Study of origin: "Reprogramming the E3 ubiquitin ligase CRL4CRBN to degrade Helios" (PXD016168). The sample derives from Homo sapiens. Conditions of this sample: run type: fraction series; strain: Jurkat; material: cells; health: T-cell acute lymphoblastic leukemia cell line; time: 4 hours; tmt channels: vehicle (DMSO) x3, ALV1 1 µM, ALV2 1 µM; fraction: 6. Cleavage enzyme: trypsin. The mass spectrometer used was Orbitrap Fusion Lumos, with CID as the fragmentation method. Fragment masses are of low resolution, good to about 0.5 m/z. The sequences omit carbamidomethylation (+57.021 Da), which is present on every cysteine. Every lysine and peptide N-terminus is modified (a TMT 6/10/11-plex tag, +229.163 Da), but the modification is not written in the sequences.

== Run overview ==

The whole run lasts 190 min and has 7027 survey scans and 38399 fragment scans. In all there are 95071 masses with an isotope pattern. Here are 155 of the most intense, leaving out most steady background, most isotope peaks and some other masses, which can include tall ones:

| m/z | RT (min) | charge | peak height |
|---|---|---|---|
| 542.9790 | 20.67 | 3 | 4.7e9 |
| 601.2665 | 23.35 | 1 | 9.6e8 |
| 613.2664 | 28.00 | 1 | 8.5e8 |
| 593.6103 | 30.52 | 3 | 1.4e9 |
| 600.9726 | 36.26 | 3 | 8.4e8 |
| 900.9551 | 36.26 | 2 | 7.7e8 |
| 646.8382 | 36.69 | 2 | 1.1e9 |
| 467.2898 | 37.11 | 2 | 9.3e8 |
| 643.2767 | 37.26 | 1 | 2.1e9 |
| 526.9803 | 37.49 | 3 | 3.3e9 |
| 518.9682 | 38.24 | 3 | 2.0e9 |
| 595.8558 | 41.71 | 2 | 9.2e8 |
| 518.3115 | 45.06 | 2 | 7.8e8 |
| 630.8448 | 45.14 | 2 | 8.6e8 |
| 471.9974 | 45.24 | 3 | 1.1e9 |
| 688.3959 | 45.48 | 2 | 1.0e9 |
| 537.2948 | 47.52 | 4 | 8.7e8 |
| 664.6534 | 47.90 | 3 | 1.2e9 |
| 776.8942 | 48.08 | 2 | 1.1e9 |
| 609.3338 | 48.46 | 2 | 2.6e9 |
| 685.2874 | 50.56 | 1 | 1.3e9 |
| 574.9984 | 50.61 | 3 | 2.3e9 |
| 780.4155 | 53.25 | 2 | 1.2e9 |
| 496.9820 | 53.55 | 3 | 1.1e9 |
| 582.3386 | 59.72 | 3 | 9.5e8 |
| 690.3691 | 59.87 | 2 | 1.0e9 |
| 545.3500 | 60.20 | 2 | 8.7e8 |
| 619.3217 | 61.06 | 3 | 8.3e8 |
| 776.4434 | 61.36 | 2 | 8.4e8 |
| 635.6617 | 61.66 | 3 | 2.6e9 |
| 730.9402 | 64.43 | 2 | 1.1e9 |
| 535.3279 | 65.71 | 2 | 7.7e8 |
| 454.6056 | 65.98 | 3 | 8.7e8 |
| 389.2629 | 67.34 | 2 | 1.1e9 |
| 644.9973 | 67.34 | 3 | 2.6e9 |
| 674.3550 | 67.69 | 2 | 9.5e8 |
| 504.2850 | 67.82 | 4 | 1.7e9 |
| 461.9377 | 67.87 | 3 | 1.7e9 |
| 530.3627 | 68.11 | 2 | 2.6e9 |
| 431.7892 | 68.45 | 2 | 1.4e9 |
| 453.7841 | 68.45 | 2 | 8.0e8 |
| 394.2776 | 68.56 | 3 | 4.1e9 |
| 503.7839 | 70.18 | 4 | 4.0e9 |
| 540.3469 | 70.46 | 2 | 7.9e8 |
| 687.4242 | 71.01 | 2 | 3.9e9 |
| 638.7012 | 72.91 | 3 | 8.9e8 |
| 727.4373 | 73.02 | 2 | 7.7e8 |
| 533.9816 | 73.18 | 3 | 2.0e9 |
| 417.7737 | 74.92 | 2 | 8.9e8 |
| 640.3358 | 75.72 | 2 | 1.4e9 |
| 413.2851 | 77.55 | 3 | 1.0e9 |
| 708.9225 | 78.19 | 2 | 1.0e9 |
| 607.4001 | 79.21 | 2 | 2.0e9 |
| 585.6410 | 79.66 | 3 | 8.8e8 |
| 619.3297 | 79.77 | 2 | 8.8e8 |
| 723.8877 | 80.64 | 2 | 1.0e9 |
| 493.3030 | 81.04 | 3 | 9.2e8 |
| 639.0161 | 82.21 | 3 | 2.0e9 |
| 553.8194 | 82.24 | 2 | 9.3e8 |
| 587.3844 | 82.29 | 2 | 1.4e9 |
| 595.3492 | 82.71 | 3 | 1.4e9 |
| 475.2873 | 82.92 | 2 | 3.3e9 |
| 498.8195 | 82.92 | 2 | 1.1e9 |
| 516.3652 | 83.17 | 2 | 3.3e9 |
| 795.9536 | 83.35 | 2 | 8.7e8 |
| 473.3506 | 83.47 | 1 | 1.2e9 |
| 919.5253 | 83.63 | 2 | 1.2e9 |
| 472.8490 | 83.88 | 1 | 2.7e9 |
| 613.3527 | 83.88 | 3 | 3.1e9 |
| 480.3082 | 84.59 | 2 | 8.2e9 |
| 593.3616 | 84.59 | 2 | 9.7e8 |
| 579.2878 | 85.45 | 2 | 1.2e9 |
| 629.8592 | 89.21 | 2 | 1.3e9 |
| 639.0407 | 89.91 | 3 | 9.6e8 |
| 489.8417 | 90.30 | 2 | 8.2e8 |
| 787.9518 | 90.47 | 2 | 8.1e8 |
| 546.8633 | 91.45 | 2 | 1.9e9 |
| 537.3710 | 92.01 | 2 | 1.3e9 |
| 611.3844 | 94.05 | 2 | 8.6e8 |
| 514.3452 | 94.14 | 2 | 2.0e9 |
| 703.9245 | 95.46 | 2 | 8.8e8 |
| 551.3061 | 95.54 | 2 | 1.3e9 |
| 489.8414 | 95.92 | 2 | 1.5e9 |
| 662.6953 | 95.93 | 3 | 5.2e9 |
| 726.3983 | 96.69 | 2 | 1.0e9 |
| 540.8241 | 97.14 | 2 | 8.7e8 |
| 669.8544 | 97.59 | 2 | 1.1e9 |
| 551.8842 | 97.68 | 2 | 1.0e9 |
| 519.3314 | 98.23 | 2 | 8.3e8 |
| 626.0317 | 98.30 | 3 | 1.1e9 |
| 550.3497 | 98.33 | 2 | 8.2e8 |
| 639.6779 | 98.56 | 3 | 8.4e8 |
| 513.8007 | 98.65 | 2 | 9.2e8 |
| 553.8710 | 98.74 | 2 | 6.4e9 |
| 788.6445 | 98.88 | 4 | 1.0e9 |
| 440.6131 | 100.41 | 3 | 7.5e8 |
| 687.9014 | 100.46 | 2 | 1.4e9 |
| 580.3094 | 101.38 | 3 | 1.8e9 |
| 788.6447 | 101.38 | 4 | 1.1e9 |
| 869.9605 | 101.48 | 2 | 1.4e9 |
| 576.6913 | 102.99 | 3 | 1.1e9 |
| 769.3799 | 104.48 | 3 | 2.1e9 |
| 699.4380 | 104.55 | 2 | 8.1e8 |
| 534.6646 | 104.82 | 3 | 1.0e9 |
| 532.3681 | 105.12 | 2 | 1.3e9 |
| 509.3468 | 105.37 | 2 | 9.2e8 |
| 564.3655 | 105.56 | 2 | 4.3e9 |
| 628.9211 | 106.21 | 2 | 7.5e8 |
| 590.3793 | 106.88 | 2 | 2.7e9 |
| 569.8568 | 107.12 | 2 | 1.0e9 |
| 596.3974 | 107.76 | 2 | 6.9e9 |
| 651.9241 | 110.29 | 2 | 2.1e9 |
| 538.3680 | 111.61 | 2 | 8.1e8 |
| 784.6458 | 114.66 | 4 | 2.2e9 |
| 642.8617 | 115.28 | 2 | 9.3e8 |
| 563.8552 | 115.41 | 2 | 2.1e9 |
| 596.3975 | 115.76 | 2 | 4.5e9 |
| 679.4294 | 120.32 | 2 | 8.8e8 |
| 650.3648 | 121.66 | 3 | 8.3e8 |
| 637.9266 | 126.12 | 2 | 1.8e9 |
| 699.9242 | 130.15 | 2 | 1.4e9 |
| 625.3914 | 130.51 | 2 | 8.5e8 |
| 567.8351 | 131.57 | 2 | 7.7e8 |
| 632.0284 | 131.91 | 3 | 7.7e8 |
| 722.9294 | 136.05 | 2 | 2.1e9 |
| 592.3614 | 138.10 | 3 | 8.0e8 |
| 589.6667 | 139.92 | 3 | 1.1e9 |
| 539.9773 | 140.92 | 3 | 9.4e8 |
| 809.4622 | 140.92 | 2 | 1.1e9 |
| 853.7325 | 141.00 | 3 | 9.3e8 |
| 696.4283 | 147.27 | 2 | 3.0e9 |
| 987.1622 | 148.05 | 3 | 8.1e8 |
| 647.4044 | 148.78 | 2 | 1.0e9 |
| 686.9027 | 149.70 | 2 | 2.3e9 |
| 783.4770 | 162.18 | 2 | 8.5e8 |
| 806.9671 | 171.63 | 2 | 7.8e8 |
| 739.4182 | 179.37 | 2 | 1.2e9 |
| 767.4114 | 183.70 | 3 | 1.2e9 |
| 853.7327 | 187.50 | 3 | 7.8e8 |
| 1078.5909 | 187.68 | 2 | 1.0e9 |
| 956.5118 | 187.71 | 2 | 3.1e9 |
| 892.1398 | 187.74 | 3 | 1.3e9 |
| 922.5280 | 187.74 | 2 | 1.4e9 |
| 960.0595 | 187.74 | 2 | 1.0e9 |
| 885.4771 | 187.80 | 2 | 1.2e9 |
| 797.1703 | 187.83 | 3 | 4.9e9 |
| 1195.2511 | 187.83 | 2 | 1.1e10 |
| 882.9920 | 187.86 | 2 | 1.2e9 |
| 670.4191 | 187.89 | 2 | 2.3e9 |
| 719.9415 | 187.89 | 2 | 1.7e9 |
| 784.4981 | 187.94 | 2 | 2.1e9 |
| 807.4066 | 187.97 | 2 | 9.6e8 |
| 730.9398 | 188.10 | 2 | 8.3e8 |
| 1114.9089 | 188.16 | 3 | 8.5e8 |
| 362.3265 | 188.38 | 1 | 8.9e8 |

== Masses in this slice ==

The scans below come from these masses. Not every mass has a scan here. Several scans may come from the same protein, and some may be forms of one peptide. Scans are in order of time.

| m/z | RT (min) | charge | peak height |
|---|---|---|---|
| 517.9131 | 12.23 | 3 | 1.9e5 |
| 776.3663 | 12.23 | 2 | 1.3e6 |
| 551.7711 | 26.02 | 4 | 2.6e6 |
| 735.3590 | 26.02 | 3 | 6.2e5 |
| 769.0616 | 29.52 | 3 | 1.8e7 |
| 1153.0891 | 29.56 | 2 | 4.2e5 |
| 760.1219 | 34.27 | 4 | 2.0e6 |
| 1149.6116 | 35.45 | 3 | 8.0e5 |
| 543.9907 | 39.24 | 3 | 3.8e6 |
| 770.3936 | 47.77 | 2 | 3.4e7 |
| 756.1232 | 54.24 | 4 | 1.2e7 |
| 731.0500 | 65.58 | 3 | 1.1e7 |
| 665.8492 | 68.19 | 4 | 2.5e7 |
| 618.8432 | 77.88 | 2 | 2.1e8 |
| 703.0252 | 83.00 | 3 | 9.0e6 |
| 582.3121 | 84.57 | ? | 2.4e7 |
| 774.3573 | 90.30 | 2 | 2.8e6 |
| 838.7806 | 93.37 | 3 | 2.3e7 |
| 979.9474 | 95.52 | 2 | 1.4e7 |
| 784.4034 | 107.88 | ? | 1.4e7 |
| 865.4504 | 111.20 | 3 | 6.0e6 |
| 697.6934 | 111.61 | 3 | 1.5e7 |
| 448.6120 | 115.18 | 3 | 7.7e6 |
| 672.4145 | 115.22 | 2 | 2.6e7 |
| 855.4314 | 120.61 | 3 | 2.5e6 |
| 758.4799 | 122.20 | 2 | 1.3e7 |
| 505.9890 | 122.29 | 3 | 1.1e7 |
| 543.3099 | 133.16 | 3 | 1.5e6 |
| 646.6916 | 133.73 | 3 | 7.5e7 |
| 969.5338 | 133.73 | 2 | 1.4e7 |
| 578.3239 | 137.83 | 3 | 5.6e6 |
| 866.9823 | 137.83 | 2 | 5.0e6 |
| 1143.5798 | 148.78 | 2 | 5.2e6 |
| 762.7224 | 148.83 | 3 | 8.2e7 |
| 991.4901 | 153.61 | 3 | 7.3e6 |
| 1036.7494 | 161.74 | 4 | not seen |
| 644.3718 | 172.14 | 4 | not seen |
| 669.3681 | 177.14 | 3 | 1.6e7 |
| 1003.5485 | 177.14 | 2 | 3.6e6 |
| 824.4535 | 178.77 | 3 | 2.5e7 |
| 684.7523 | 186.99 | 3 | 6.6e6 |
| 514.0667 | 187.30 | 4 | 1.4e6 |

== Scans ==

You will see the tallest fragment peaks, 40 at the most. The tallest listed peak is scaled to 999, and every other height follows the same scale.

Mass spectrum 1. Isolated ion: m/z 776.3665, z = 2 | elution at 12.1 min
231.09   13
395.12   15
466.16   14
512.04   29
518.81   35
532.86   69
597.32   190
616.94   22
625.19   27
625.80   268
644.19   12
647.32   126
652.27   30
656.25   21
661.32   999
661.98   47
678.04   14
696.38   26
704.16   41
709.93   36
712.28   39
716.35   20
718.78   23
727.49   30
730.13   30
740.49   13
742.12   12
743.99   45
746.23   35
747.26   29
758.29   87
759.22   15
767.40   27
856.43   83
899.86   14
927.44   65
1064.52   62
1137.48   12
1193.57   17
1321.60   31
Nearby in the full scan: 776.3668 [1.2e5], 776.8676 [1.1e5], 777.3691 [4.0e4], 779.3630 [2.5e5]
Annotation:
231.09  y2+ +PD
625.19  y6+
696.38  y7+ +A
656.25  b5+
727.49  b6+ +A
856.43  b7+ +E
927.44  b8+ +A
1064.52  b9+ +H
532.86  b9++
1193.57  b10+ +E
597.32  b10++
625.80  b11++ +G
1321.60  b12+ +A
661.32  b12++
709.93  b13++ +P
767.40  parent-H2O++
Peptide candidates:
#1 GQGPSAEAHEGAPD (confidence 99%)

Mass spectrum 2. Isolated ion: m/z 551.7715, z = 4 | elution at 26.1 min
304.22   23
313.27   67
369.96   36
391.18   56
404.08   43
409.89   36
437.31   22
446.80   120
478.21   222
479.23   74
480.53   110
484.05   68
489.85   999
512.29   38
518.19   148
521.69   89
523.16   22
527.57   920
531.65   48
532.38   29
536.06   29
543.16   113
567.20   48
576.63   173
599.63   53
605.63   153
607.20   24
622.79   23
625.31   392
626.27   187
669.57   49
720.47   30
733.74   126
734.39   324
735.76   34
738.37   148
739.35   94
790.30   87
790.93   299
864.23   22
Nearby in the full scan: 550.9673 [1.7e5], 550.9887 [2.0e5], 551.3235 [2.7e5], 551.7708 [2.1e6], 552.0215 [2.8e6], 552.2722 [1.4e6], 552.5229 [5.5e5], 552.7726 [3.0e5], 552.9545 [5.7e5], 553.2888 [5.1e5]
Annotation:
304.22  y2+ +ER
391.18  y3+ +S
478.21  y4+ +S
625.31  y5+ +F
313.27  y5++
738.37  y6+ +L
669.57  b9++
446.80  b9+++
733.74  b10++ +E
489.85  b10+++
790.30  b11++ +L
527.57  b11+++
576.63  b12+++ +F
607.20  y5-H2O+
605.63  b8++ or b13+++
479.23  y4+ isotope
626.27  y5+ isotope
Peptide candidates:
#1 LEHHSTQM[Oxidation]QELFSSER (confidence 99%)

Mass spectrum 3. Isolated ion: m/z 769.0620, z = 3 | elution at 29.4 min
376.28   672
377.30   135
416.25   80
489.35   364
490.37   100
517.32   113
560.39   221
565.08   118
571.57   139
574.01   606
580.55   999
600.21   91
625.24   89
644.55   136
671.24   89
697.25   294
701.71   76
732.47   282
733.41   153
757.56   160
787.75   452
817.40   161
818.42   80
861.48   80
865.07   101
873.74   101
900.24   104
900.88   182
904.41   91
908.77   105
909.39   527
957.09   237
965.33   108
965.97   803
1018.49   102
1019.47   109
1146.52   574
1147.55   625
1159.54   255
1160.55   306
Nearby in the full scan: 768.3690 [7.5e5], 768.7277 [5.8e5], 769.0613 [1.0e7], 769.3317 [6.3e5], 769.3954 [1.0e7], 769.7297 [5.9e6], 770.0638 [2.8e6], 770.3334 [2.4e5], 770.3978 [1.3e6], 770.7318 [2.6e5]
Annotation:
376.28  y1+ +K
489.35  y2+ +I
560.39  y3+ +A
732.47  y5+ +GD
861.48  y6+ +E
1159.54  y9+ +PSN
580.55  y9++
644.55  y10++ +Q
701.71  y11++ +N
416.25  b2+ +SV
517.32  b3+ +T
817.40  b6+ +N[Deamidated]GQ
904.41  b7+ +S
1018.49  b8+ +N
1146.52  b9+ +Q
574.01  b9++
787.75  b13++
873.74  b15++ +GD
909.39  b16++ +A
965.33  b17++ +I
377.30  y1+ isotope
490.37  y2+ isotope
733.41  y5+ isotope
818.42  b6+ isotope
Peptide candidates:
#1 SVTN[Deamidated]GQSNQPSNEGDAIK (confidence 85%)
#2 SVTNGQ[Deamidated]SNQPSNEGDAIK (confidence 10%)

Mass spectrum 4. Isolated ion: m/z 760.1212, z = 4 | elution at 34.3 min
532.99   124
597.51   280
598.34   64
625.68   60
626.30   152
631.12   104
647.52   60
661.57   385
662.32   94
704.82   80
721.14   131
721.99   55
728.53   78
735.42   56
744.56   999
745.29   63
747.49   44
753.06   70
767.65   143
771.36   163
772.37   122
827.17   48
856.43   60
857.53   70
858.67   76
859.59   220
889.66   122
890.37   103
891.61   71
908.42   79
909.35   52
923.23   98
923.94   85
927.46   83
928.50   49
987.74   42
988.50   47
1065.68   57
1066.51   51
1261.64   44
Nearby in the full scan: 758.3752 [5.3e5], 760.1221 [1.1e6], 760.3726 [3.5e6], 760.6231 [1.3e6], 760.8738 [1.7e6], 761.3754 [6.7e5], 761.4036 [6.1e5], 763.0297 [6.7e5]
Compared with scan 1, the neutral mass is about 1485.74 Da heavier. The peaks in common include that scan's b7+, b8+, b9++, b10++ and b12++.
Annotation:
771.36  y7+
908.42  y8+ +H
631.12  y12++
753.06  y14++ +PM[Oxidation]
923.23  y18++
987.74  y19++ +E
856.43  b7+
927.46  b8+ +A
532.99  b9++ +H
597.51  b10++ +E
661.57  b12++ +GA
767.65  b14++ +PD
889.66  b16++ +PM[Oxidation]
1065.68  b20++
890.37  y8-H2O+
928.50  b8+ isotope
Peptide candidates:
#1 GQGPSAEAHEGAPDPM[Oxidation]PAALHPEEVAAR (confidence 90%)

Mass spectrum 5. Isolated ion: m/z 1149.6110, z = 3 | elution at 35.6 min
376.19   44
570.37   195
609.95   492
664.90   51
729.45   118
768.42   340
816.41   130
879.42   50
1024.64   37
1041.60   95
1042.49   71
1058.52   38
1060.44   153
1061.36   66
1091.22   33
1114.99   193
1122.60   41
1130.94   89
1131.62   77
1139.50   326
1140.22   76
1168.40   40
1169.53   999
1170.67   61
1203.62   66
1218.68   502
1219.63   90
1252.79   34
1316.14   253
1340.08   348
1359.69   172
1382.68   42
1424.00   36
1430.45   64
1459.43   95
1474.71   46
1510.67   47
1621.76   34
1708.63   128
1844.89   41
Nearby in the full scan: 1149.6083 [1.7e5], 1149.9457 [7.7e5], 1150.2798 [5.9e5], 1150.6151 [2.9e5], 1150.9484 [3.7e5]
Annotation:
376.19  y1+ +K
570.37  y3+ +PP
768.42  y5+ +PT
1024.64  y7+ +QQ
1218.68  y9+ +PP
609.95  y9++
1474.71  y11+ +QQ
1091.22  y17++
1139.50  y18++ +P
1316.14  y21++ +PQQ
1359.69  y22++ +S
1424.00  y23++ +Q
1459.43  y24++ +A
729.45  b6+
816.41  b7+ +S
1041.60  b9+ +PQ
1169.53  b10+ +Q
1844.89  b16+
1114.99  b19++ +QQQ
1340.08  b23++
879.42  y6-NH3+
1430.45  b25-H2O++
1130.94  y18-H2O++ or y18-NH3++
1170.67  b10+ isotope
1219.63  y9+ isotope
Peptide candidates:
#1 GSGVAQSPQQPPPQQQQQQPPQQPTPPK (confidence 99%)

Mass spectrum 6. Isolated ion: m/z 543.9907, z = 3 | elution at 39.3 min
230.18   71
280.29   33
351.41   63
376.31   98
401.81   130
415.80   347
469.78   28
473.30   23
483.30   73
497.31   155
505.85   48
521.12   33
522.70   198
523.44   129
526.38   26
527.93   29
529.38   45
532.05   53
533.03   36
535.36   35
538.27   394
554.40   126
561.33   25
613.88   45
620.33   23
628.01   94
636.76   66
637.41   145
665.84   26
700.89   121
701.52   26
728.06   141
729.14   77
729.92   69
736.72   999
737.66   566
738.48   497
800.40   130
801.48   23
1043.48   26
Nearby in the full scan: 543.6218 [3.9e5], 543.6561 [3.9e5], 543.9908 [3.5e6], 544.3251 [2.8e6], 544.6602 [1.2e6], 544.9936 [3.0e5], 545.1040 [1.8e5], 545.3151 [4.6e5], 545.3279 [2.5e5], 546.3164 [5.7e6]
Annotation:
376.31  y1+ +K
523.44  y2+ +F
637.41  y3+ +N
800.40  y4+ +Y
1043.48  y6+ +NE
522.70  y6++
701.52  b2+ +KN
351.41  b2++
415.80  b3++ +E
497.31  b4++ +Y
554.40  b5++ +N
628.01  b6++ +F
620.33  y3-NH3+
538.27  parent-H2O+++
801.48  y4+ isotope
Peptide candidates:
#1 KNEYNFK (confidence 99%)

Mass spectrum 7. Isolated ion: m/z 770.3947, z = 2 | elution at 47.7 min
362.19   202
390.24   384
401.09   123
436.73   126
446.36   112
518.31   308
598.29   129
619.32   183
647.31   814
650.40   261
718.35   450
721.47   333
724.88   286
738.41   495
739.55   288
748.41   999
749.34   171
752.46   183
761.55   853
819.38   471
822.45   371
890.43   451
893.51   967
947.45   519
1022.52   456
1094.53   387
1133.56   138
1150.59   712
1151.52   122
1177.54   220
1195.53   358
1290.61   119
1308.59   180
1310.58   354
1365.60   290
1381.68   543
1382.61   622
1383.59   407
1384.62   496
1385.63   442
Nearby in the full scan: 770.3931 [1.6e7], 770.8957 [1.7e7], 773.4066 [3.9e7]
Annotation:
446.36  y4+
650.40  y6+ +GF
721.47  y7+ +A
822.45  y8+ +T
893.51  y9+ +A
1022.52  y10+ +E
1150.59  y11+ +Q
390.24  b1+ +C
518.31  b2+ +Q
647.31  b3+ +E
718.35  b4+ +A
819.38  b5+ +T
890.43  b6+ +A
947.45  b7+ +G
1094.53  b8+ +F
1195.53  b9+ +T
1308.59  b10+ +I
1365.60  b11+ +G
1133.56  y11-NH3+
1177.54  b9-H2O+
1290.61  b10-H2O+
362.19  a1+
619.32  a3+
761.55  parent-H2O++
1151.52  y11+ isotope
Peptide candidates:
#1 CQEATAGFTIGR (confidence 99%)

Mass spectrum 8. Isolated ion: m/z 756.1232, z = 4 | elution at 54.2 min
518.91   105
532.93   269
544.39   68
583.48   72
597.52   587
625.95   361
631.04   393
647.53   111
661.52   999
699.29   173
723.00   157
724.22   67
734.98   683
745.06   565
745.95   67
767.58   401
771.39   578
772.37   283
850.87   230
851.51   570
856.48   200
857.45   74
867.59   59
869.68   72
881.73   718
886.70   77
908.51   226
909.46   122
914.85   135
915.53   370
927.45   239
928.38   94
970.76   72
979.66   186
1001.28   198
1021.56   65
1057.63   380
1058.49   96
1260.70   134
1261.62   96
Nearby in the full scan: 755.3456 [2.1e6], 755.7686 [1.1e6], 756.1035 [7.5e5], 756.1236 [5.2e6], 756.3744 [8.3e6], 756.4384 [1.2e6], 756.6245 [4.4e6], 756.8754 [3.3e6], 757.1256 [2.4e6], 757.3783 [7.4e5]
Relative to scan 4, this peptide measures about 15.99 Da lighter. Recurring here: that scan's b8+, b9++, b10++, b12++, b14++, y7+, y8+ and y12++. Shifted by that mass, divided by the ion's charge: scan 4's b16++ to 881.73, b20++ to 1057.63, y14++ to 745.06, y18++ to 914.85, y19++ to 979.66.
Annotation:
771.39  y7+
908.51  y8+ +H
1021.56  y9+ +L
1260.70  y12+ +PAA
631.04  y12++
745.06  y14++ +PM
886.70  y17++ +APD
914.85  y18++ +G
979.66  y19++ +E
699.29  y20+++ +H
723.00  y21+++ +A
856.48  b7+
927.45  b8+ +A
532.93  b9++ +H
597.52  b10++ +E
625.95  b11++ +G
661.52  b12++ +A
767.58  b14++ +PD
881.73  b16++ +PM
1001.28  b19++ +PAA
1057.63  b20++ +L
850.87  y16++ or y25+++
772.37  y7+ isotope
857.45  b7+ isotope
928.38  b8+ isotope
1261.62  y12+ isotope
Peptide candidates:
#1 GQGPSAEAHEGAPDPMPAALHPEEVAAR (confidence 90%)

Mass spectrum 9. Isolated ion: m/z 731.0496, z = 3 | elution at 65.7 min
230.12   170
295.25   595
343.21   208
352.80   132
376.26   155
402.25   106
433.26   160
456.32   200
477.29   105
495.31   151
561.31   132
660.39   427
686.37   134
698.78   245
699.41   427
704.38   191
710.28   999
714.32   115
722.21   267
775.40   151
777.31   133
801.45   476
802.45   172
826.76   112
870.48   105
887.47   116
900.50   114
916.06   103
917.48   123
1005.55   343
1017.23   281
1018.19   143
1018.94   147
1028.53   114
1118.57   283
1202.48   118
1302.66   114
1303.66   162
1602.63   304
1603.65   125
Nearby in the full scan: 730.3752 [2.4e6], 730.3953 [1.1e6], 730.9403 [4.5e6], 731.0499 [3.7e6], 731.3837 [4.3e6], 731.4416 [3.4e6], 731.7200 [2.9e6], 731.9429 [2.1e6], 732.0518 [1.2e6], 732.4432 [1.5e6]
Annotation:
376.26  y1+ +K
295.25  y3++ +GR
704.38  y4+ +N[Deamidated]
352.80  y4++
402.25  y5++ +V
495.31  y7++ +GE
1118.57  y8+ +E
916.06  y14++
887.47  b6+
1202.48  b8+ +WE
1602.63  b12+
801.45  b12++
870.48  b6-NH3+
Peptide candidates:
#1 MNINGQWEGEVN[Deamidated]GRK (confidence 98%)

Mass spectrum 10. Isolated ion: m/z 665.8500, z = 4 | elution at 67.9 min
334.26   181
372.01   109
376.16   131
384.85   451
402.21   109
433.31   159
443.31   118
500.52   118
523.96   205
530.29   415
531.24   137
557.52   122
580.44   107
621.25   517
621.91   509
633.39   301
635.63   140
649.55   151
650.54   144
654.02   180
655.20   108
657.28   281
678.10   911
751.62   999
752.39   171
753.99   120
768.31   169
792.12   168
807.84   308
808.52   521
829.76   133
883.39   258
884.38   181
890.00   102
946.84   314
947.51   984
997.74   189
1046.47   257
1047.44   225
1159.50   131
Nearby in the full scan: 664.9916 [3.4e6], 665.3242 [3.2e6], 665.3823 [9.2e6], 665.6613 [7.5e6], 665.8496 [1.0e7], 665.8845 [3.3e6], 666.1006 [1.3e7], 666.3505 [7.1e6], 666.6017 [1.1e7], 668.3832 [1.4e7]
Annotation:
402.21  y3+ +NLR
530.29  y4+ +Q
334.26  y5++ +H
768.31  y6+ +T
384.85  y6++
883.39  y7+ +D
1046.47  y8+ +Y
523.96  y8++
1159.50  y9+ +L
580.44  y9++
654.02  y10++ +F
443.31  b5++
500.52  b6++ +N
557.52  b7++ +N
621.25  b8++ +Q
678.10  b9++ +L
751.62  b10++ +F
807.84  b11++ +L
946.84  b13++ +YD
997.74  b14++ +T
753.99  b16+++ +HQ
829.76  b18+++ +NL
531.24  y4+ isotope
884.38  y7+ isotope
Peptide candidates:
#1 RQEELNNQLFLYDTHQNLR (confidence 99%)

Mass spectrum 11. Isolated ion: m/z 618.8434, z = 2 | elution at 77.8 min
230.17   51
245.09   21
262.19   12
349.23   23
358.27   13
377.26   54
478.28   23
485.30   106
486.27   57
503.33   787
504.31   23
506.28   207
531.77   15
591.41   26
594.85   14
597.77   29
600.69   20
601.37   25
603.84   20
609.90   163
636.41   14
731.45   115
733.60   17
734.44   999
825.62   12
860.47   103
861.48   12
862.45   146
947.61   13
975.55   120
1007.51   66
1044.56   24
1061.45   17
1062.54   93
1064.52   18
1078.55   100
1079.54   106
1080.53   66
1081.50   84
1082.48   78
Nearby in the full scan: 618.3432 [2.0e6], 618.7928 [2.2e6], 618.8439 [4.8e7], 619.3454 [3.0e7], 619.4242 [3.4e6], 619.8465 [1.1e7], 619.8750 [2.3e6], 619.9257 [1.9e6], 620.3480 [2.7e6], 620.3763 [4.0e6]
Annotation:
262.19  y2+ +SR
503.33  y4+ +QL
731.45  y6+ +ID
860.47  y7+ +E
377.26  b1+ +F
506.28  b2+ +E
734.44  b4+ +ID
862.45  b5+ +Q
975.55  b6+ +L
1062.54  b7+ +S
245.09  y2-NH3+
485.30  y4-H2O+
1044.56  b7-H2O+
349.23  a1+
478.28  a2+
591.41  a3+
609.90  parent-H2O++
504.31  y4+ isotope
861.48  y7+ isotope
Peptide candidates:
#1 FEIDQLSR (confidence 99%)

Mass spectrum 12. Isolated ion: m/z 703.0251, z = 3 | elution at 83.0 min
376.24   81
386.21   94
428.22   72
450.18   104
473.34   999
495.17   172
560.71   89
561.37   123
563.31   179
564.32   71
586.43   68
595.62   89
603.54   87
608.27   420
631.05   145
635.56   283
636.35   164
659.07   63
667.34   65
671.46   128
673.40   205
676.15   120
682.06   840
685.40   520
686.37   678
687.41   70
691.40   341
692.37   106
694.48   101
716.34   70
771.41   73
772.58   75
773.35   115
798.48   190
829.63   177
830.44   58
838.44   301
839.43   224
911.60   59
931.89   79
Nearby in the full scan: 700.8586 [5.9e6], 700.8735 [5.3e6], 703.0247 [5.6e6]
Annotation:
450.18  y4+
771.41  y7+ +AHL
386.21  y7++
635.56  y12++
691.40  b4+
838.44  b5+ +F
560.71  b8++ +PNA
829.63  b13++
673.40  b4-H2O+
563.31  y5+ or b3+
773.35  y14++ or b12++
692.37  b4+ isotope
Peptide candidates:
#1 SFVQFPNASEAHLAM[Oxidation]GR (confidence 90%)

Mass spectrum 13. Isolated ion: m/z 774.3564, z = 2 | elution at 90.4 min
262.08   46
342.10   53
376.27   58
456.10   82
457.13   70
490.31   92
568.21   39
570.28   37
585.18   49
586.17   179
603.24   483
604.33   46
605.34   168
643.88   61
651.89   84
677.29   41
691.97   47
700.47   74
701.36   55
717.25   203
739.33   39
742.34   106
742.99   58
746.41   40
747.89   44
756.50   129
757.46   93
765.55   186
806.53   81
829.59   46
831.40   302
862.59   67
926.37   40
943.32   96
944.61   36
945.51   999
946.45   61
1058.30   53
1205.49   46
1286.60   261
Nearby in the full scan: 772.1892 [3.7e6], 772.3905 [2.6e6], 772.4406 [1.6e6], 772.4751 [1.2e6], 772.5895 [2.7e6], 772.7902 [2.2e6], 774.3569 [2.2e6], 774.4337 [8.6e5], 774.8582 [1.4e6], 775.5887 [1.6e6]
Annotation:
262.08  y2+ +NE
603.24  y5+ +PDE
717.25  y6+ +N
943.32  y8+ +PQ[Deamidated]
1058.30  y9+ +D
1205.49  y10+ +F
490.31  b2+ +IF
605.34  b3+ +D
831.40  b5+ +PQ[Deamidated]
945.51  b6+ +N
1286.60  b9+ +PDE
585.18  y5-H2O+
586.17  y5-NH3+
926.37  y8-NH3+
765.55  parent-H2O++
604.33  y5+ isotope
946.45  b6+ isotope
Peptide candidates:
#1 IFDPQ[Deamidated]NPDENE (confidence 85%)
#2 IFDPQN[Deamidated]PDENE (confidence 15%)

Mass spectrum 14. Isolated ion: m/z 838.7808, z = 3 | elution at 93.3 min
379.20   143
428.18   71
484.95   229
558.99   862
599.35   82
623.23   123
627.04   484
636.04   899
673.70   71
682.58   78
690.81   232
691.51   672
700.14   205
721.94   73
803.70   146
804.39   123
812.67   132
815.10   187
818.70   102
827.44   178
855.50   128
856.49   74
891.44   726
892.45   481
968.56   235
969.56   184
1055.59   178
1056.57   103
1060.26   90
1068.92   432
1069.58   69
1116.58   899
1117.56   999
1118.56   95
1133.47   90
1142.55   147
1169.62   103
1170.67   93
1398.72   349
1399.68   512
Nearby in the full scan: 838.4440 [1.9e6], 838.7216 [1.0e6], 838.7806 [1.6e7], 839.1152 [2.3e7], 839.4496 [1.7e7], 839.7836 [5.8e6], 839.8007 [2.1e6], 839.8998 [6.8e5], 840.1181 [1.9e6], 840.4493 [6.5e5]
Annotation:
379.20  y3+ +FGR
891.44  y8+
1116.58  y10+ +PQ
558.99  y10++
623.23  y11++ +Q
673.70  y12++ +T
599.35  b3+ +QLQ
855.50  b5+ +QQ
428.18  b5++
968.56  b6+ +L
484.95  b6++
1055.59  b7+ +S
1169.62  b8+ +N
636.04  b9++ +T
1398.72  b10+ +Q
700.14  b10++
812.67  b12++ +PQ
1068.92  b17++
1142.55  b18++ +F
690.81  b10-H2O++
803.70  b12-H2O++
827.44  a5+
856.49  b5+ isotope
892.45  y8+ isotope
969.56  b6+ isotope
1056.57  b7+ isotope
Peptide candidates:
#1 QLQQQLSNTQPQPSTNIFGR (confidence 90%)

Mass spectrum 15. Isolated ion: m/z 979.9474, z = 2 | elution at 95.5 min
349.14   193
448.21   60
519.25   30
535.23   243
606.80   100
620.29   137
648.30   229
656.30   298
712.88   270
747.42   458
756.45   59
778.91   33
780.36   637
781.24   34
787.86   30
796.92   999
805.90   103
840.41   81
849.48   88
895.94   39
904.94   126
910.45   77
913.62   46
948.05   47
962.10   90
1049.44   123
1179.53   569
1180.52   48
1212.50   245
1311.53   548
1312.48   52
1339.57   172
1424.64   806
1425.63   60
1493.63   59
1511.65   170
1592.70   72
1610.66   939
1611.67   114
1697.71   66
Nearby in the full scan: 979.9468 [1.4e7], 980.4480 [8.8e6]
Annotation:
349.14  y3+ +SEN
448.21  y4+ +V
535.23  y5+ +S
648.30  y6+ +L
747.42  y7+ +V
910.45  y8+ +Y
1179.53  y11+ +PGD
1339.57  y12+ +C
519.25  b3+ +DSS
620.29  b4+ +T
780.36  b5+ +C
1049.44  b8+ +PGD
1212.50  b9+ +Y
1311.53  b10+ +V
1424.64  b11+ +L
1511.65  b12+ +S
1610.66  b13+ +V
1697.71  b14+ +S
1493.63  b12-H2O+
1592.70  b13-H2O+
849.48  a6+
781.24  b5+ isotope
1180.52  y11+ isotope
1312.48  b10+ isotope
1425.63  b11+ isotope
1611.67  b13+ isotope
Peptide candidates:
#1 DSSTCPGDYVLSVSEN (confidence 99%)

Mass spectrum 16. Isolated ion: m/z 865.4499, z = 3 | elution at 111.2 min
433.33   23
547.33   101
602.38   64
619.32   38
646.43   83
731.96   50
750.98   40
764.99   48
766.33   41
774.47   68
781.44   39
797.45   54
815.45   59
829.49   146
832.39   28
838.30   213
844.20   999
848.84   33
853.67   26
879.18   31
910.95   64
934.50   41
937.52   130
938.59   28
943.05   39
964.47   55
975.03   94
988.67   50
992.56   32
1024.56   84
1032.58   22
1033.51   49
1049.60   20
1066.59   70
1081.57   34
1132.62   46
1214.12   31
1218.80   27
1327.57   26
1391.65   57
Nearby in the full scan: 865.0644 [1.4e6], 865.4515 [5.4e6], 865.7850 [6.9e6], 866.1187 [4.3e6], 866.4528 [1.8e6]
Annotation:
433.33  y2+ +GK
547.33  y3+ +N
646.43  y4+ +V
774.47  y5+ +Q
937.52  y6+ +Y
1066.59  y7+ +E
731.96  y11++
781.44  y12++ +V
988.67  y16++
619.32  b3+ +EM[Oxidation]I
934.50  b6+ +PFA
1033.51  b7+ +V
1132.62  b8+ +V
1391.65  b11+ +GSD
764.99  b12++ +H
829.49  b13++ +E
910.95  b14++ +Y
975.03  b15++ +Q
1024.56  b16++ +V
1081.57  b17++ +N
1049.60  y7-NH3+
938.59  y6+ isotope
Peptide candidates:
#1 EM[Oxidation]IPFAVVGSDHEYQVNGK (confidence 99%)

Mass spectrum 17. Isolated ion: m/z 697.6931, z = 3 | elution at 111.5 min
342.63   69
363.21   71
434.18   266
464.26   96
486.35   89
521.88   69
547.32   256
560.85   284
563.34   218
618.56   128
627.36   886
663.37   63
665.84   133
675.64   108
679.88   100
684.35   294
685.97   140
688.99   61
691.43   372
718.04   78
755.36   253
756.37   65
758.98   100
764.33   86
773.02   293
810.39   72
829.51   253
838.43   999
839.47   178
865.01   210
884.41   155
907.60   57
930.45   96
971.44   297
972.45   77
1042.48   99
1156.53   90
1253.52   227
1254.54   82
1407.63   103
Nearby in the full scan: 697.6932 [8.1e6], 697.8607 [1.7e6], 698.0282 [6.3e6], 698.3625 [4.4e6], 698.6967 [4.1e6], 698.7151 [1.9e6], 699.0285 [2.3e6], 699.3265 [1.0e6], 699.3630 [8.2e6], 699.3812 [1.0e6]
Against scan 12, this peptide measures about 16.00 Da lighter. The peaks in common include that scan's b4+, b5+, b8++ and b13++. Moved by the same mass, divided by the ion's charge: that scan's y4+ to 434.18, y7+ to 755.36, y12++ to 627.36.
Annotation:
363.21  y3+ +MGR
434.18  y4+ +A
547.32  y5+ +L
684.35  y6+ +H
342.63  y6++
755.36  y7+ +A
884.41  y8+ +E
971.44  y9+ +S
486.35  y9++
1042.48  y10+ +A
521.88  y10++
1156.53  y11+ +N
1253.52  y12+ +P
627.36  y12++
464.26  b2+ +SF
563.34  b3+ +V
691.43  b4+ +Q
838.43  b5+ +F
560.85  b8++ +PNA
1407.63  b11+ +SEA
773.02  b12++ +H
829.51  b13++ +L
865.01  b14++ +A
930.45  b15++ +M
663.37  a4+
810.39  a5+
907.60  a6+
756.37  y7+ isotope
839.47  b5+ isotope
972.45  y9+ isotope
1254.54  y12+ isotope
Peptide candidates:
#1 SFVQFPNASEAHLAMGR (confidence 99%)

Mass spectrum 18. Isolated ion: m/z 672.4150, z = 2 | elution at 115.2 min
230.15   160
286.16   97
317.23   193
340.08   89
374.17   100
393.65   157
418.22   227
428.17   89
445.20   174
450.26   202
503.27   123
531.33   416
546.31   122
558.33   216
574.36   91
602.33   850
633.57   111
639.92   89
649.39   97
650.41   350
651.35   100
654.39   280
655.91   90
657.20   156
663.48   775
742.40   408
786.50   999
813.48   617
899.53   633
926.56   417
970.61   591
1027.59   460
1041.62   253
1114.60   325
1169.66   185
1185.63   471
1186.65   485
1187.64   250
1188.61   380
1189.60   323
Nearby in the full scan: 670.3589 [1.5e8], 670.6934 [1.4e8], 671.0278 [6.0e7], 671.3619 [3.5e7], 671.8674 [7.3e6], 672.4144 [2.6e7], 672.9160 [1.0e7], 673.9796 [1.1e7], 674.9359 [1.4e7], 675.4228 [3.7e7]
Annotation:
374.17  y3+ +AQR
445.20  y4+ +A
558.33  y5+ +I
742.40  y7+ +AL
813.48  y8+ +A
926.56  y9+ +L
1027.59  y10+ +T
317.23  b1+ +S
418.22  b2+ +T
531.33  b3+ +L
602.33  b4+ +A
786.50  b6+ +AL
899.53  b7+ +I
970.61  b8+ +A
1041.62  b9+ +A
1169.66  b10+ +Q
286.16  y2-NH3+
428.17  y4-NH3+
654.39  y6-NH3+
503.27  a3+
574.36  a4+
663.48  parent-H2O++
Peptide candidates:
#1 STLAALIAAQR (confidence 99%)

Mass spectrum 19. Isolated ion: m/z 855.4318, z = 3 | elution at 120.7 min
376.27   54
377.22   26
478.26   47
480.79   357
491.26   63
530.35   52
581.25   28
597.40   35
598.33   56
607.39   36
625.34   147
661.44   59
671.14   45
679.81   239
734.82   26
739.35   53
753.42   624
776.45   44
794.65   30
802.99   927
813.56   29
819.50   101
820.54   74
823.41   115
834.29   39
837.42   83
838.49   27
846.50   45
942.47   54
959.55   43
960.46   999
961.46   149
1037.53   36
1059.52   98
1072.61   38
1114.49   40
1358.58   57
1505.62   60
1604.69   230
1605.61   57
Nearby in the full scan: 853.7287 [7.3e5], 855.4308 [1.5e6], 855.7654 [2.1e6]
Annotation:
376.27  y1+ +K
491.26  y2+ +D
661.44  y4+ +GL
776.45  y5+ +D
960.46  y7+ +PS
480.79  y7++
1059.52  y8+ +V
530.35  y8++
598.33  b4+
813.56  b6+ +TN
1114.49  b9+ +DGE
1358.58  b11+ +DE
679.81  b11++
1505.62  b12+ +F
753.42  b12++
1604.69  b13+ +V
802.99  b13++
1037.53  b18++
846.50  y6-NH3+
942.47  y7-H2O+
961.46  y7+ isotope
1605.61  b13+ isotope
Peptide candidates:
#1 ASPITNDGEDEFVPSDGLDK (confidence 99%)

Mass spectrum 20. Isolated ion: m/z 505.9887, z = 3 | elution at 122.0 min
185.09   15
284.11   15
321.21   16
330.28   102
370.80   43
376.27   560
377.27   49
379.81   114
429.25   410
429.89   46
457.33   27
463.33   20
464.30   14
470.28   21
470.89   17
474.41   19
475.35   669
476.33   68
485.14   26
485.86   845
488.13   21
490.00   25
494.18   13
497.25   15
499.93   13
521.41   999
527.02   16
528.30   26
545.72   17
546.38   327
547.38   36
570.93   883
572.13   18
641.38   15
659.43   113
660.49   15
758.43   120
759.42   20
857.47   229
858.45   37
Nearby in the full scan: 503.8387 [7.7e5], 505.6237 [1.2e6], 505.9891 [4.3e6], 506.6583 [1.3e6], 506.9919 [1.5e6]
Annotation:
376.27  y1+ +K
475.35  y2+ +V
546.38  y3+ +A
659.43  y4+ +I
857.47  b6+
485.86  b7++ +I
521.41  b8++ +A
570.93  b9++ +V
457.33  y2-H2O+
528.30  y3-H2O+
330.28  y4++ or b4++
379.81  y5++ or b5++
429.25  b6++ or y6++
758.43  b5+ or y5+
377.27  y1+ isotope
476.33  y2+ isotope
547.38  y3+ isotope
660.49  y4+ isotope
858.45  b6+ isotope
Peptide candidates:
#1 DLNSVVIAVK (confidence 99%)

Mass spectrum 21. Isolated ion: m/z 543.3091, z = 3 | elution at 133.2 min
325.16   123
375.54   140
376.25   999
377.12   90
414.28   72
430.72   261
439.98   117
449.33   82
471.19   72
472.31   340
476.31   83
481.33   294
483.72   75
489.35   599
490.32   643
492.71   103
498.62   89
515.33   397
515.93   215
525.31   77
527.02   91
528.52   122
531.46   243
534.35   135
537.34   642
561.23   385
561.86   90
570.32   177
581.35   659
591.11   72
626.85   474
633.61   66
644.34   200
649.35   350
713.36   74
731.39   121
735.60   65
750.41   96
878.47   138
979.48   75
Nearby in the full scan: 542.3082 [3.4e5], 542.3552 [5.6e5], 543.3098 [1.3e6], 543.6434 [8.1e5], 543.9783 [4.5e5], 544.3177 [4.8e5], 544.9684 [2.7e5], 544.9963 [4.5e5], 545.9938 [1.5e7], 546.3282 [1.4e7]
Annotation:
376.25  y1+ +K
489.35  y2+ +L
649.35  y3+ +C
325.16  y3++
750.41  y4+ +T
449.33  y5++ +F
492.71  y6++ +S
644.34  b4+
731.39  b5+ +S
878.47  b6+ +F
439.98  b6++
979.48  b7+ +T
490.32  b7++
570.32  b8++ +C
626.85  b9++ +L
472.31  y2-NH3+
483.72  y6-H2O++
414.28  b2-H2O+
713.36  b5-H2O+
430.72  b6-H2O++
481.33  b7-H2O++
561.23  b8-H2O++
537.34  parent-H2O+++
377.12  y1+ isotope
Peptide candidates:
#1 SDVISFTCLK (confidence 99%)

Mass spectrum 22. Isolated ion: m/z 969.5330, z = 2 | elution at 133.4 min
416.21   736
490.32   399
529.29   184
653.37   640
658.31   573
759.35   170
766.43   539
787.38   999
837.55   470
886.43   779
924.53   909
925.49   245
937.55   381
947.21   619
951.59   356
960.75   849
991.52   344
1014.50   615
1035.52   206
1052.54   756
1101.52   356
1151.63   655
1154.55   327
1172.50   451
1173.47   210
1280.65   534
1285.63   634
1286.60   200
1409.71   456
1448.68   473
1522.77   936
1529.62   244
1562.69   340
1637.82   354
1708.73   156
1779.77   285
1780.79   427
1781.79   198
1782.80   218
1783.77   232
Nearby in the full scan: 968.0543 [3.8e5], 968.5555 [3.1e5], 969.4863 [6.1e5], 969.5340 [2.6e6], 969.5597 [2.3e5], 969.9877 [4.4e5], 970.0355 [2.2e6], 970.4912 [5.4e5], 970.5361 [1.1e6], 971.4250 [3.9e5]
Annotation:
490.32  y2+ +NK
653.37  y3+ +Y
766.43  y4+ +L
837.55  y5+ +A
924.53  y6+ +S
1052.54  y7+ +Q
1151.63  y8+ +V
1280.65  y9+ +E
1409.71  y10+ +E
1522.77  y11+ +L
1637.82  y12+ +D
416.21  b2+ +AD
529.29  b3+ +L
658.31  b4+ +E
787.38  b5+ +E
886.43  b6+ +V
1014.50  b7+ +Q
1101.52  b8+ +S
1172.50  b9+ +A
1285.63  b10+ +L
1448.68  b11+ +Y
1562.69  b12+ +N
1035.52  y7-NH3+
1154.55  b9-H2O+
759.35  a5+
960.75  parent-H2O++
925.49  y6+ isotope
1173.47  b9+ isotope
1286.60  b10+ isotope
Peptide candidates:
#1 ADLEEVQSALYNK (confidence 99%)

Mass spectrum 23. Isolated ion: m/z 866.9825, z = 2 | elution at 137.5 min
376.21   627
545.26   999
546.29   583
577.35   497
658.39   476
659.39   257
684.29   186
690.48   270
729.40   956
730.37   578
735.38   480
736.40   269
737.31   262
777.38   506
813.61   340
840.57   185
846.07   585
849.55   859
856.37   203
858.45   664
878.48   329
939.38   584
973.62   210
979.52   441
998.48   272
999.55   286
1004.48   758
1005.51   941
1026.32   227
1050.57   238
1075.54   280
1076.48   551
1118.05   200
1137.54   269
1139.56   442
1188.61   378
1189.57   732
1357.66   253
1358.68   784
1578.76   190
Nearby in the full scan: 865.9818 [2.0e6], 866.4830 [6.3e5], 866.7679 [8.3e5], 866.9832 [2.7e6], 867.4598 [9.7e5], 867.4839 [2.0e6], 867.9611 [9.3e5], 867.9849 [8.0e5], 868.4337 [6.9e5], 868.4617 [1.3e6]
Annotation:
376.21  y1+ +K
735.38  y4+ +MLD
1004.48  y7+ +PGD
1075.54  y8+ +A
1188.61  y9+ +I
545.26  b3+ +SLD
658.39  b4+ +I
729.40  b5+ +A
998.48  b8+ +PGD
1357.66  b11+ +MLD
659.39  b4+ isotope
730.37  b5+ isotope
736.40  y4+ isotope
Peptide candidates:
#1 SLDIAPGDMLDK (confidence 90%)

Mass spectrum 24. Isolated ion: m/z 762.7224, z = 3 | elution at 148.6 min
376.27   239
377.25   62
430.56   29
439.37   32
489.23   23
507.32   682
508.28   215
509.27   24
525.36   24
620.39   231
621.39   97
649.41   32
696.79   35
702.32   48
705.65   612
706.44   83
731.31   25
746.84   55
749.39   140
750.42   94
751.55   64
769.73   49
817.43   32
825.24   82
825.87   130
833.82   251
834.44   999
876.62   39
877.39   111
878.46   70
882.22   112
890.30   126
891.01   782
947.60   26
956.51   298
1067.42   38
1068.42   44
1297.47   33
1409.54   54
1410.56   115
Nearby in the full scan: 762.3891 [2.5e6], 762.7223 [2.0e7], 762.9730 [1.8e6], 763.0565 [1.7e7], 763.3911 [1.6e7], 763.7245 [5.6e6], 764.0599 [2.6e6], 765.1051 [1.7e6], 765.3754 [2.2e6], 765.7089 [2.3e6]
Annotation:
376.27  y1+ +K
507.32  y2+ +M
620.39  y3+ +I
749.39  y4+ +E
877.39  y5+ +Q
439.37  y5++
702.32  b4+
817.43  b5+ +D
1067.42  b7+ +SY
1409.54  b10+ +DNL
705.65  b10++
833.82  b12++ +QE
890.30  b13++ +I
489.23  y2-H2O+
731.31  y4-H2O+
525.36  b7-H2O++
377.25  y1+ isotope
508.28  y2+ isotope
621.39  y3+ isotope
878.46  y5+ isotope
Peptide candidates:
#1 ACLQDSYDNLQEIMK (confidence 99%)

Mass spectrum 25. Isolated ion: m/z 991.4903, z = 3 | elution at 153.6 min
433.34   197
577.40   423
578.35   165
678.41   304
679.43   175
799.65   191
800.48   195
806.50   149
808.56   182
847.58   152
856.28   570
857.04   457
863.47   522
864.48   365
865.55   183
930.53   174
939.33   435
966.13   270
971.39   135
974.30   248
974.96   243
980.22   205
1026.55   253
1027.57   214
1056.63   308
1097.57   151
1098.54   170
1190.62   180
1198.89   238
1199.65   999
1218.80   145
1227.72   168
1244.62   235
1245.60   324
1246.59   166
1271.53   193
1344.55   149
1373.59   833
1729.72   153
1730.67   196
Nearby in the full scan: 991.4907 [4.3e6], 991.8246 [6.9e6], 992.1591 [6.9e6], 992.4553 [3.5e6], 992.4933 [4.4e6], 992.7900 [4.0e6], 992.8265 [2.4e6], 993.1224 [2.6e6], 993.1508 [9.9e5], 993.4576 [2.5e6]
Annotation:
433.34  y2+ +GK
577.40  y4+ +GS
678.41  y5+ +T
806.50  y6+ +Q
863.47  y7+ +G
1026.55  y8+ +Y
1097.57  y9+ +A
1244.62  y10+ +F
808.56  b13++
974.30  b16++ +IFA
1198.89  b20++
578.35  y4+ isotope
679.43  y5+ isotope
864.48  y7+ isotope
Peptide candidates:
#1 SIVESCMSGYNGTIFAYGQTGSGK (confidence 90%)

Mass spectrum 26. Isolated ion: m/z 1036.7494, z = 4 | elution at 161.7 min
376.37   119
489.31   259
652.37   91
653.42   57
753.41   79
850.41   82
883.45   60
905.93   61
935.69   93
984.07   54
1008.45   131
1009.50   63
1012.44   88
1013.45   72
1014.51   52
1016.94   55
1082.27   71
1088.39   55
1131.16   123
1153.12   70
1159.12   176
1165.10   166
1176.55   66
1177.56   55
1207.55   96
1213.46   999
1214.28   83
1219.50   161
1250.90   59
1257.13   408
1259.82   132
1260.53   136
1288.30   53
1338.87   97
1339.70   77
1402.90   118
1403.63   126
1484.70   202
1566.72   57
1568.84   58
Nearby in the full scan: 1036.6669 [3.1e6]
Annotation:
376.37  y1+ +K
489.31  y2+ +L
652.37  y3+ +Y
753.41  y4+ +T
1176.55  y7+ +YME
1568.84  y11+
1257.13  y32+++
850.41  b6+
1008.45  b8+ +SA
1259.82  b22++
1288.30  b23++ +G
1338.87  b24++ +T
1402.90  b26++ +GA
1009.50  b8+ isotope
1177.56  y7+ isotope
Peptide candidates:
#1 GSSYLISAPEGGSVECVDQHSQGTGAYYMETYLK at M+1 (confidence 85%)

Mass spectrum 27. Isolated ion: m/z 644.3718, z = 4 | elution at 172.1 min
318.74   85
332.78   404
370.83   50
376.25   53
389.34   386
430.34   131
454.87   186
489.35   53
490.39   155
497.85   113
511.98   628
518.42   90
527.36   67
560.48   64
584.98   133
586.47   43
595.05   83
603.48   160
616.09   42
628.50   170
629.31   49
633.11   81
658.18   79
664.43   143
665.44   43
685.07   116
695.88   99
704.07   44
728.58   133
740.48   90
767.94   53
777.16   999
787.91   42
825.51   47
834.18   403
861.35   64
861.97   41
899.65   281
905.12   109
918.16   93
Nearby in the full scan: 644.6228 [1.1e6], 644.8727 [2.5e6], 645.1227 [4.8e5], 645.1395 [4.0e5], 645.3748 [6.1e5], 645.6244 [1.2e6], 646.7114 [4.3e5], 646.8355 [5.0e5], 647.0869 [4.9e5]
Annotation:
376.25  y1+ +K
490.39  y2+ +N
603.48  y3+ +L
740.48  y4+ +H
370.83  y4++
584.98  y8++
628.50  y9++ +S
685.07  y10++ +I
728.58  y11++ +S
777.16  y12++ +P
518.42  y12+++
834.18  y13++ +N
899.65  y14++ +M
430.34  b2+ +SL
527.36  b3+ +P
664.43  b4+ +H
332.78  b4++
389.34  b5++ +L
454.87  b6++ +M
511.98  b7++ +N
560.48  b8++ +P
704.07  b11++ +SIS
787.91  b13++ +PA
918.16  b15++ +FL
586.47  y3-NH3+
595.05  b9-H2O++
665.44  b4+ isotope
Peptide candidates:
#1 SLPHLMNPSISPAFLHLNK (confidence 99%)

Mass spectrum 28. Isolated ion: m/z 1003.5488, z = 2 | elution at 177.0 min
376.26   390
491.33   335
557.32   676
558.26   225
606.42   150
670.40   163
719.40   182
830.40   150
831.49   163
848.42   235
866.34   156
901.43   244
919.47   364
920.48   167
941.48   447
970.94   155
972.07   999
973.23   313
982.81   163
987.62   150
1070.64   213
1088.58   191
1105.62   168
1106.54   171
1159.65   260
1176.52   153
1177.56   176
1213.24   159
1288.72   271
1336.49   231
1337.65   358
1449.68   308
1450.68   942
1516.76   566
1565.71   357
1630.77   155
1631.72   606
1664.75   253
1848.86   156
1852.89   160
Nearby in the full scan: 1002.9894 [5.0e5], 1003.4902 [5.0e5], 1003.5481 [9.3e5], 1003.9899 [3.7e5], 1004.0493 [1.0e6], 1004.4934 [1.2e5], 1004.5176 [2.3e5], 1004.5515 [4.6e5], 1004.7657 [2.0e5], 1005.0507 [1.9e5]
Annotation:
376.26  y1+ +K
491.33  y2+ +D
606.42  y3+ +D
719.40  y4+ +L
848.42  y5+ +E
919.47  y6+ +A
1105.62  y8+ +SV
1176.52  y9+ +A
1336.49  y10+ +C
1449.68  y11+ +L
557.32  b3+ +LVD
670.40  b4+ +L
830.40  b5+ +C
901.43  b6+ +A
1630.77  b13+
831.49  y5-NH3+
1088.58  y8-NH3+
1159.65  y9-NH3+
558.26  b3+ isotope
920.48  y6+ isotope
Peptide candidates:
#1 LVDLCASVAELDDK (confidence 99%)

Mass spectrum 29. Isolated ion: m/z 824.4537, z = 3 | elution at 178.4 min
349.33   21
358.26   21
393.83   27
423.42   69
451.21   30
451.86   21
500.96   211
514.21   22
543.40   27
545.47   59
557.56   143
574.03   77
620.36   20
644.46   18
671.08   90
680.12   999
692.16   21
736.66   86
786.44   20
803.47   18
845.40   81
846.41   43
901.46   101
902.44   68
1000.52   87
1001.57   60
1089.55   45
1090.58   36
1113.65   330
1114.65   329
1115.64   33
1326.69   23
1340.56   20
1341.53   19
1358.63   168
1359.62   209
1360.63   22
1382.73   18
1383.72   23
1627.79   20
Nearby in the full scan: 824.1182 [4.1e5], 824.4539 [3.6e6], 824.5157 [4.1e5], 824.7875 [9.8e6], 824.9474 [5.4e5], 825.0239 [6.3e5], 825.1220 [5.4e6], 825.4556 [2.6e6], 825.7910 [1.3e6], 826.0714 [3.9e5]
Annotation:
620.36  y3+ +DEK
845.40  y5+ +PQ
423.42  y5++
1089.55  y7+ +PF
545.47  y7++
574.03  y8++ +G
1358.63  y10+ +PD
680.12  y10++
736.66  y11++ +L
543.40  b3+ +TVL
644.46  b4+ +T
786.44  b6+ +AA
393.83  b6++
901.46  b7+ +D
451.21  b7++
1000.52  b8+ +V
500.96  b8++
1113.65  b9+ +L
557.56  b9++
1382.73  b12+ +PDG
1340.56  y10-H2O+
671.08  y10-H2O++
846.41  y5+ isotope
902.44  b7+ isotope
1001.57  b8+ isotope
1090.58  y7+ isotope
1341.53  y10-H2O+ isotope
Peptide candidates:
#1 TVLTAADVLPDGPFPQDEK (confidence 99%)

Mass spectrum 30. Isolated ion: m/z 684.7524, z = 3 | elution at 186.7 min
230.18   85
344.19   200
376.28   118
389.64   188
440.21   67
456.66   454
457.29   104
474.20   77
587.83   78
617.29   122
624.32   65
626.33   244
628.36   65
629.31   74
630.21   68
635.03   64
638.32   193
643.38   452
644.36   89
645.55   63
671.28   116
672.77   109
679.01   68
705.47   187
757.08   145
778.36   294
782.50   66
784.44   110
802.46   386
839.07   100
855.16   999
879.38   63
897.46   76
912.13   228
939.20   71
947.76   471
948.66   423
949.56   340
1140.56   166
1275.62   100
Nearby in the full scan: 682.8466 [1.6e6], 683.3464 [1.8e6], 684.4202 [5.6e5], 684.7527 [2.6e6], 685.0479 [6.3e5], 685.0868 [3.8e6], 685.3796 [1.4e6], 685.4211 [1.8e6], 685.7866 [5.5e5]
Annotation:
376.28  y1+ +K
643.38  y4+ +PGL
456.66  y6++ +LR
635.03  y9++ +LNE
757.08  y11++ +MI
855.16  y13++ +PV
344.19  b1+ +N
671.28  b4+ +PVM
784.44  b5+ +I
897.46  b6+ +L
1140.56  b8+ +NE
705.47  b10++ +LR
839.07  b13++ +PGL
879.38  b6-H2O+
679.01  parent-H2O+++
644.36  y4+ isotope
Peptide candidates:
#1 NPVMILNELRPGLK (confidence 99%)

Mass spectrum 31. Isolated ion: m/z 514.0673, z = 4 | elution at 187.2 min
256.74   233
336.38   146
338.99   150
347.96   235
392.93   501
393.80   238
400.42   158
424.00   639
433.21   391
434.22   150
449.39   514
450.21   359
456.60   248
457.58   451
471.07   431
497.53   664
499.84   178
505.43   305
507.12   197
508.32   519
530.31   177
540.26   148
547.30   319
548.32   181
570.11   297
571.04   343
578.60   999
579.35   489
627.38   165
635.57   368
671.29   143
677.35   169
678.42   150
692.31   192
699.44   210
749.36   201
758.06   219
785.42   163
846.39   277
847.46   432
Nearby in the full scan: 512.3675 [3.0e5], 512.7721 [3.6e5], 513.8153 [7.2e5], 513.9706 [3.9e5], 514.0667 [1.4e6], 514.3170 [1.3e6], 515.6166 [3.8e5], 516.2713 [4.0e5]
Annotation:
400.42  y5++
578.60  y8++ +NEL
424.00  y9+++ +L
540.26  b3+ +NPV
671.29  b4+ +M
571.04  b8++
627.38  b9++ +L
497.53  b7-H2O++
Peptide candidates:
#1 NPVMILNELRPGLK at M+1 (confidence 98%)

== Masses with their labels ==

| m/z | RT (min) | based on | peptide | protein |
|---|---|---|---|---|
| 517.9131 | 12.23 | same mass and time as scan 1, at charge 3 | GQGPSAEAHEGAPD | RAVER2 |
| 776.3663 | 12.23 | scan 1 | GQGPSAEAHEGAPD | RAVER2 |
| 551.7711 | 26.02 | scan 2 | LEHHSTQM[Oxidation]QELFSSER | KIF15 |
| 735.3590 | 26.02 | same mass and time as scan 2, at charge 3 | LEHHSTQM[Oxidation]QELFSSER | KIF15 |
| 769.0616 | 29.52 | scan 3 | SVTN[Deamidated]GQSNQPSNEGDAIK (site uncertain) | KIF15 |
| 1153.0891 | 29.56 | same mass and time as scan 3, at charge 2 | SVTN[Deamidated]GQSNQPSNEGDAIK (site uncertain) | KIF15 |
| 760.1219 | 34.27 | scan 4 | GQGPSAEAHEGAPDPM[Oxidation]PAALHPEEVAAR | RAVER2 |
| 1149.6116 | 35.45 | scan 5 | GSGVAQSPQQPPPQQQQQQPPQQPTPPK | PACS1 |
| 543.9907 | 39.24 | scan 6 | KNEYNFK | KIF15 |
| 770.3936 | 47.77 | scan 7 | CQEATAGFTIGR | MED12 |
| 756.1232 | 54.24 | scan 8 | GQGPSAEAHEGAPDPMPAALHPEEVAAR | RAVER2 |
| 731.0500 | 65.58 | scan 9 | MNINGQWEGEVN[Deamidated]GRK | CRKL |
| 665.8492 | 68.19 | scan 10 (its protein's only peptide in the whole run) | RQEELNNQLFLYDTHQNLR | PLCG2 (rests on one peptide) |
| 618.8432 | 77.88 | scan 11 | FEIDQLSR | KIF15 |
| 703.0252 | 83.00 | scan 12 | SFVQFPNASEAHLAM[Oxidation]GR | ADARB1 |
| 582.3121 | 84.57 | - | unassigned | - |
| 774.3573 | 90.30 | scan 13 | IFDPQ[Deamidated]NPDENE (site uncertain) | CRKL |
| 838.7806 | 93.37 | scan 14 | QLQQQLSNTQPQPSTNIFGR | MED12 |
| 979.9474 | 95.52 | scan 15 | DSSTCPGDYVLSVSEN | CRKL |
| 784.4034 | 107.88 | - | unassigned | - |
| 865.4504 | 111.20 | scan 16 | EM[Oxidation]IPFAVVGSDHEYQVNGK | SEPTIN9 |
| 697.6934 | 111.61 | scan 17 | SFVQFPNASEAHLAMGR | ADARB1 |
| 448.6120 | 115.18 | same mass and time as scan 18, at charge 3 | STLAALIAAQR | RAVER2 |
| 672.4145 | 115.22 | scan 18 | STLAALIAAQR | RAVER2 |
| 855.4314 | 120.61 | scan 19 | ASPITNDGEDEFVPSDGLDK | TOP2B |
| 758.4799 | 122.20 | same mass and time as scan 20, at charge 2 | DLNSVVIAVK | PACS1 |
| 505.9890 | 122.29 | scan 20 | DLNSVVIAVK | PACS1 |
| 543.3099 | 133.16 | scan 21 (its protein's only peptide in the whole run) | SDVISFTCLK | ADNP2 (rests on one peptide) |
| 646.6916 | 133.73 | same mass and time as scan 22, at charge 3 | ADLEEVQSALYNK | KIF15 |
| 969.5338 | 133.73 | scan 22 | ADLEEVQSALYNK | KIF15 |
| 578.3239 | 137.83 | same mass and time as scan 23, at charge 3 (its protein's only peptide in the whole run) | SLDIAPGDMLDK | OSGEPL1 (rests on one peptide) |
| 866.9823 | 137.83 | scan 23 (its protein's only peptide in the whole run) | SLDIAPGDMLDK | OSGEPL1 (rests on one peptide) |
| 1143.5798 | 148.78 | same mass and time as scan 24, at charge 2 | ACLQDSYDNLQEIMK | KIF15 |
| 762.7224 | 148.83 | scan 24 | ACLQDSYDNLQEIMK | KIF15 |
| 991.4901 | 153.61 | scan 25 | SIVESCMSGYNGTIFAYGQTGSGK | KIF15 |
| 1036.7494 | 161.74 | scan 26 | GSSYLISAPEGGSVECVDQHSQGTGAYYMETYLK at M+1 | RAVER2 |
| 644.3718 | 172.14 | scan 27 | SLPHLMNPSISPAFLHLNK | RAVER2 |
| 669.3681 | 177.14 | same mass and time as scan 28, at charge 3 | LVDLCASVAELDDK | NUP93 |
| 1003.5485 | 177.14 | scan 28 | LVDLCASVAELDDK | NUP93 |
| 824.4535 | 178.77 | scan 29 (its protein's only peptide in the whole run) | TVLTAADVLPDGPFPQDEK | CCDC134 (rests on one peptide) |
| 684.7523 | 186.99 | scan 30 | NPVMILNELRPGLK | ADARB1 |
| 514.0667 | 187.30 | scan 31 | NPVMILNELRPGLK at M+1 | ADARB1 |

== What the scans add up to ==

- Scans 1, 4, 8, 18, 26 and 27: 5 peptides of Ribonucleoprotein PTB-binding 2 (RAVER2, Q9HCJ3). These scans cover residues 30-57, 315-325, 376-394 and 653-686 of its 691 residues.
- Scans 2, 3, 6, 11, 22, 24 and 25: 7 peptides of Kinesin-like protein KIF15 (KIF15, Q9NS87). These scans cover residues 11-28, 92-115, 750-765, 861-883, 1118-1124 and 1268-1280 of its 1388 residues.
- Scans 5 and 20: 2 peptides of Phosphofurin acidic cluster sorting protein 1 (PACS1, Q6VY07). These scans cover residues 22-49 and 137-146 of its 963 residues.
- Scans 7 and 14: 2 peptides of Mediator of RNA polymerase II transcription subunit 12 (MED12, Q93074). These scans cover residues 444-455 and 2157-2176 of its 2177 residues.
- Scans 9, 13 and 15: 3 peptides of Crk-like protein (CRKL, P46109). These scans cover residues 40-55, 269-283 and 293-303 of its 303 residues.
- Scans 12, 17, 30 and 31: 2 peptides of Double-stranded RNA-specific editase 1 (ADARB1, P78563). These scans cover residues 141-157 and 235-248 of its 741 residues.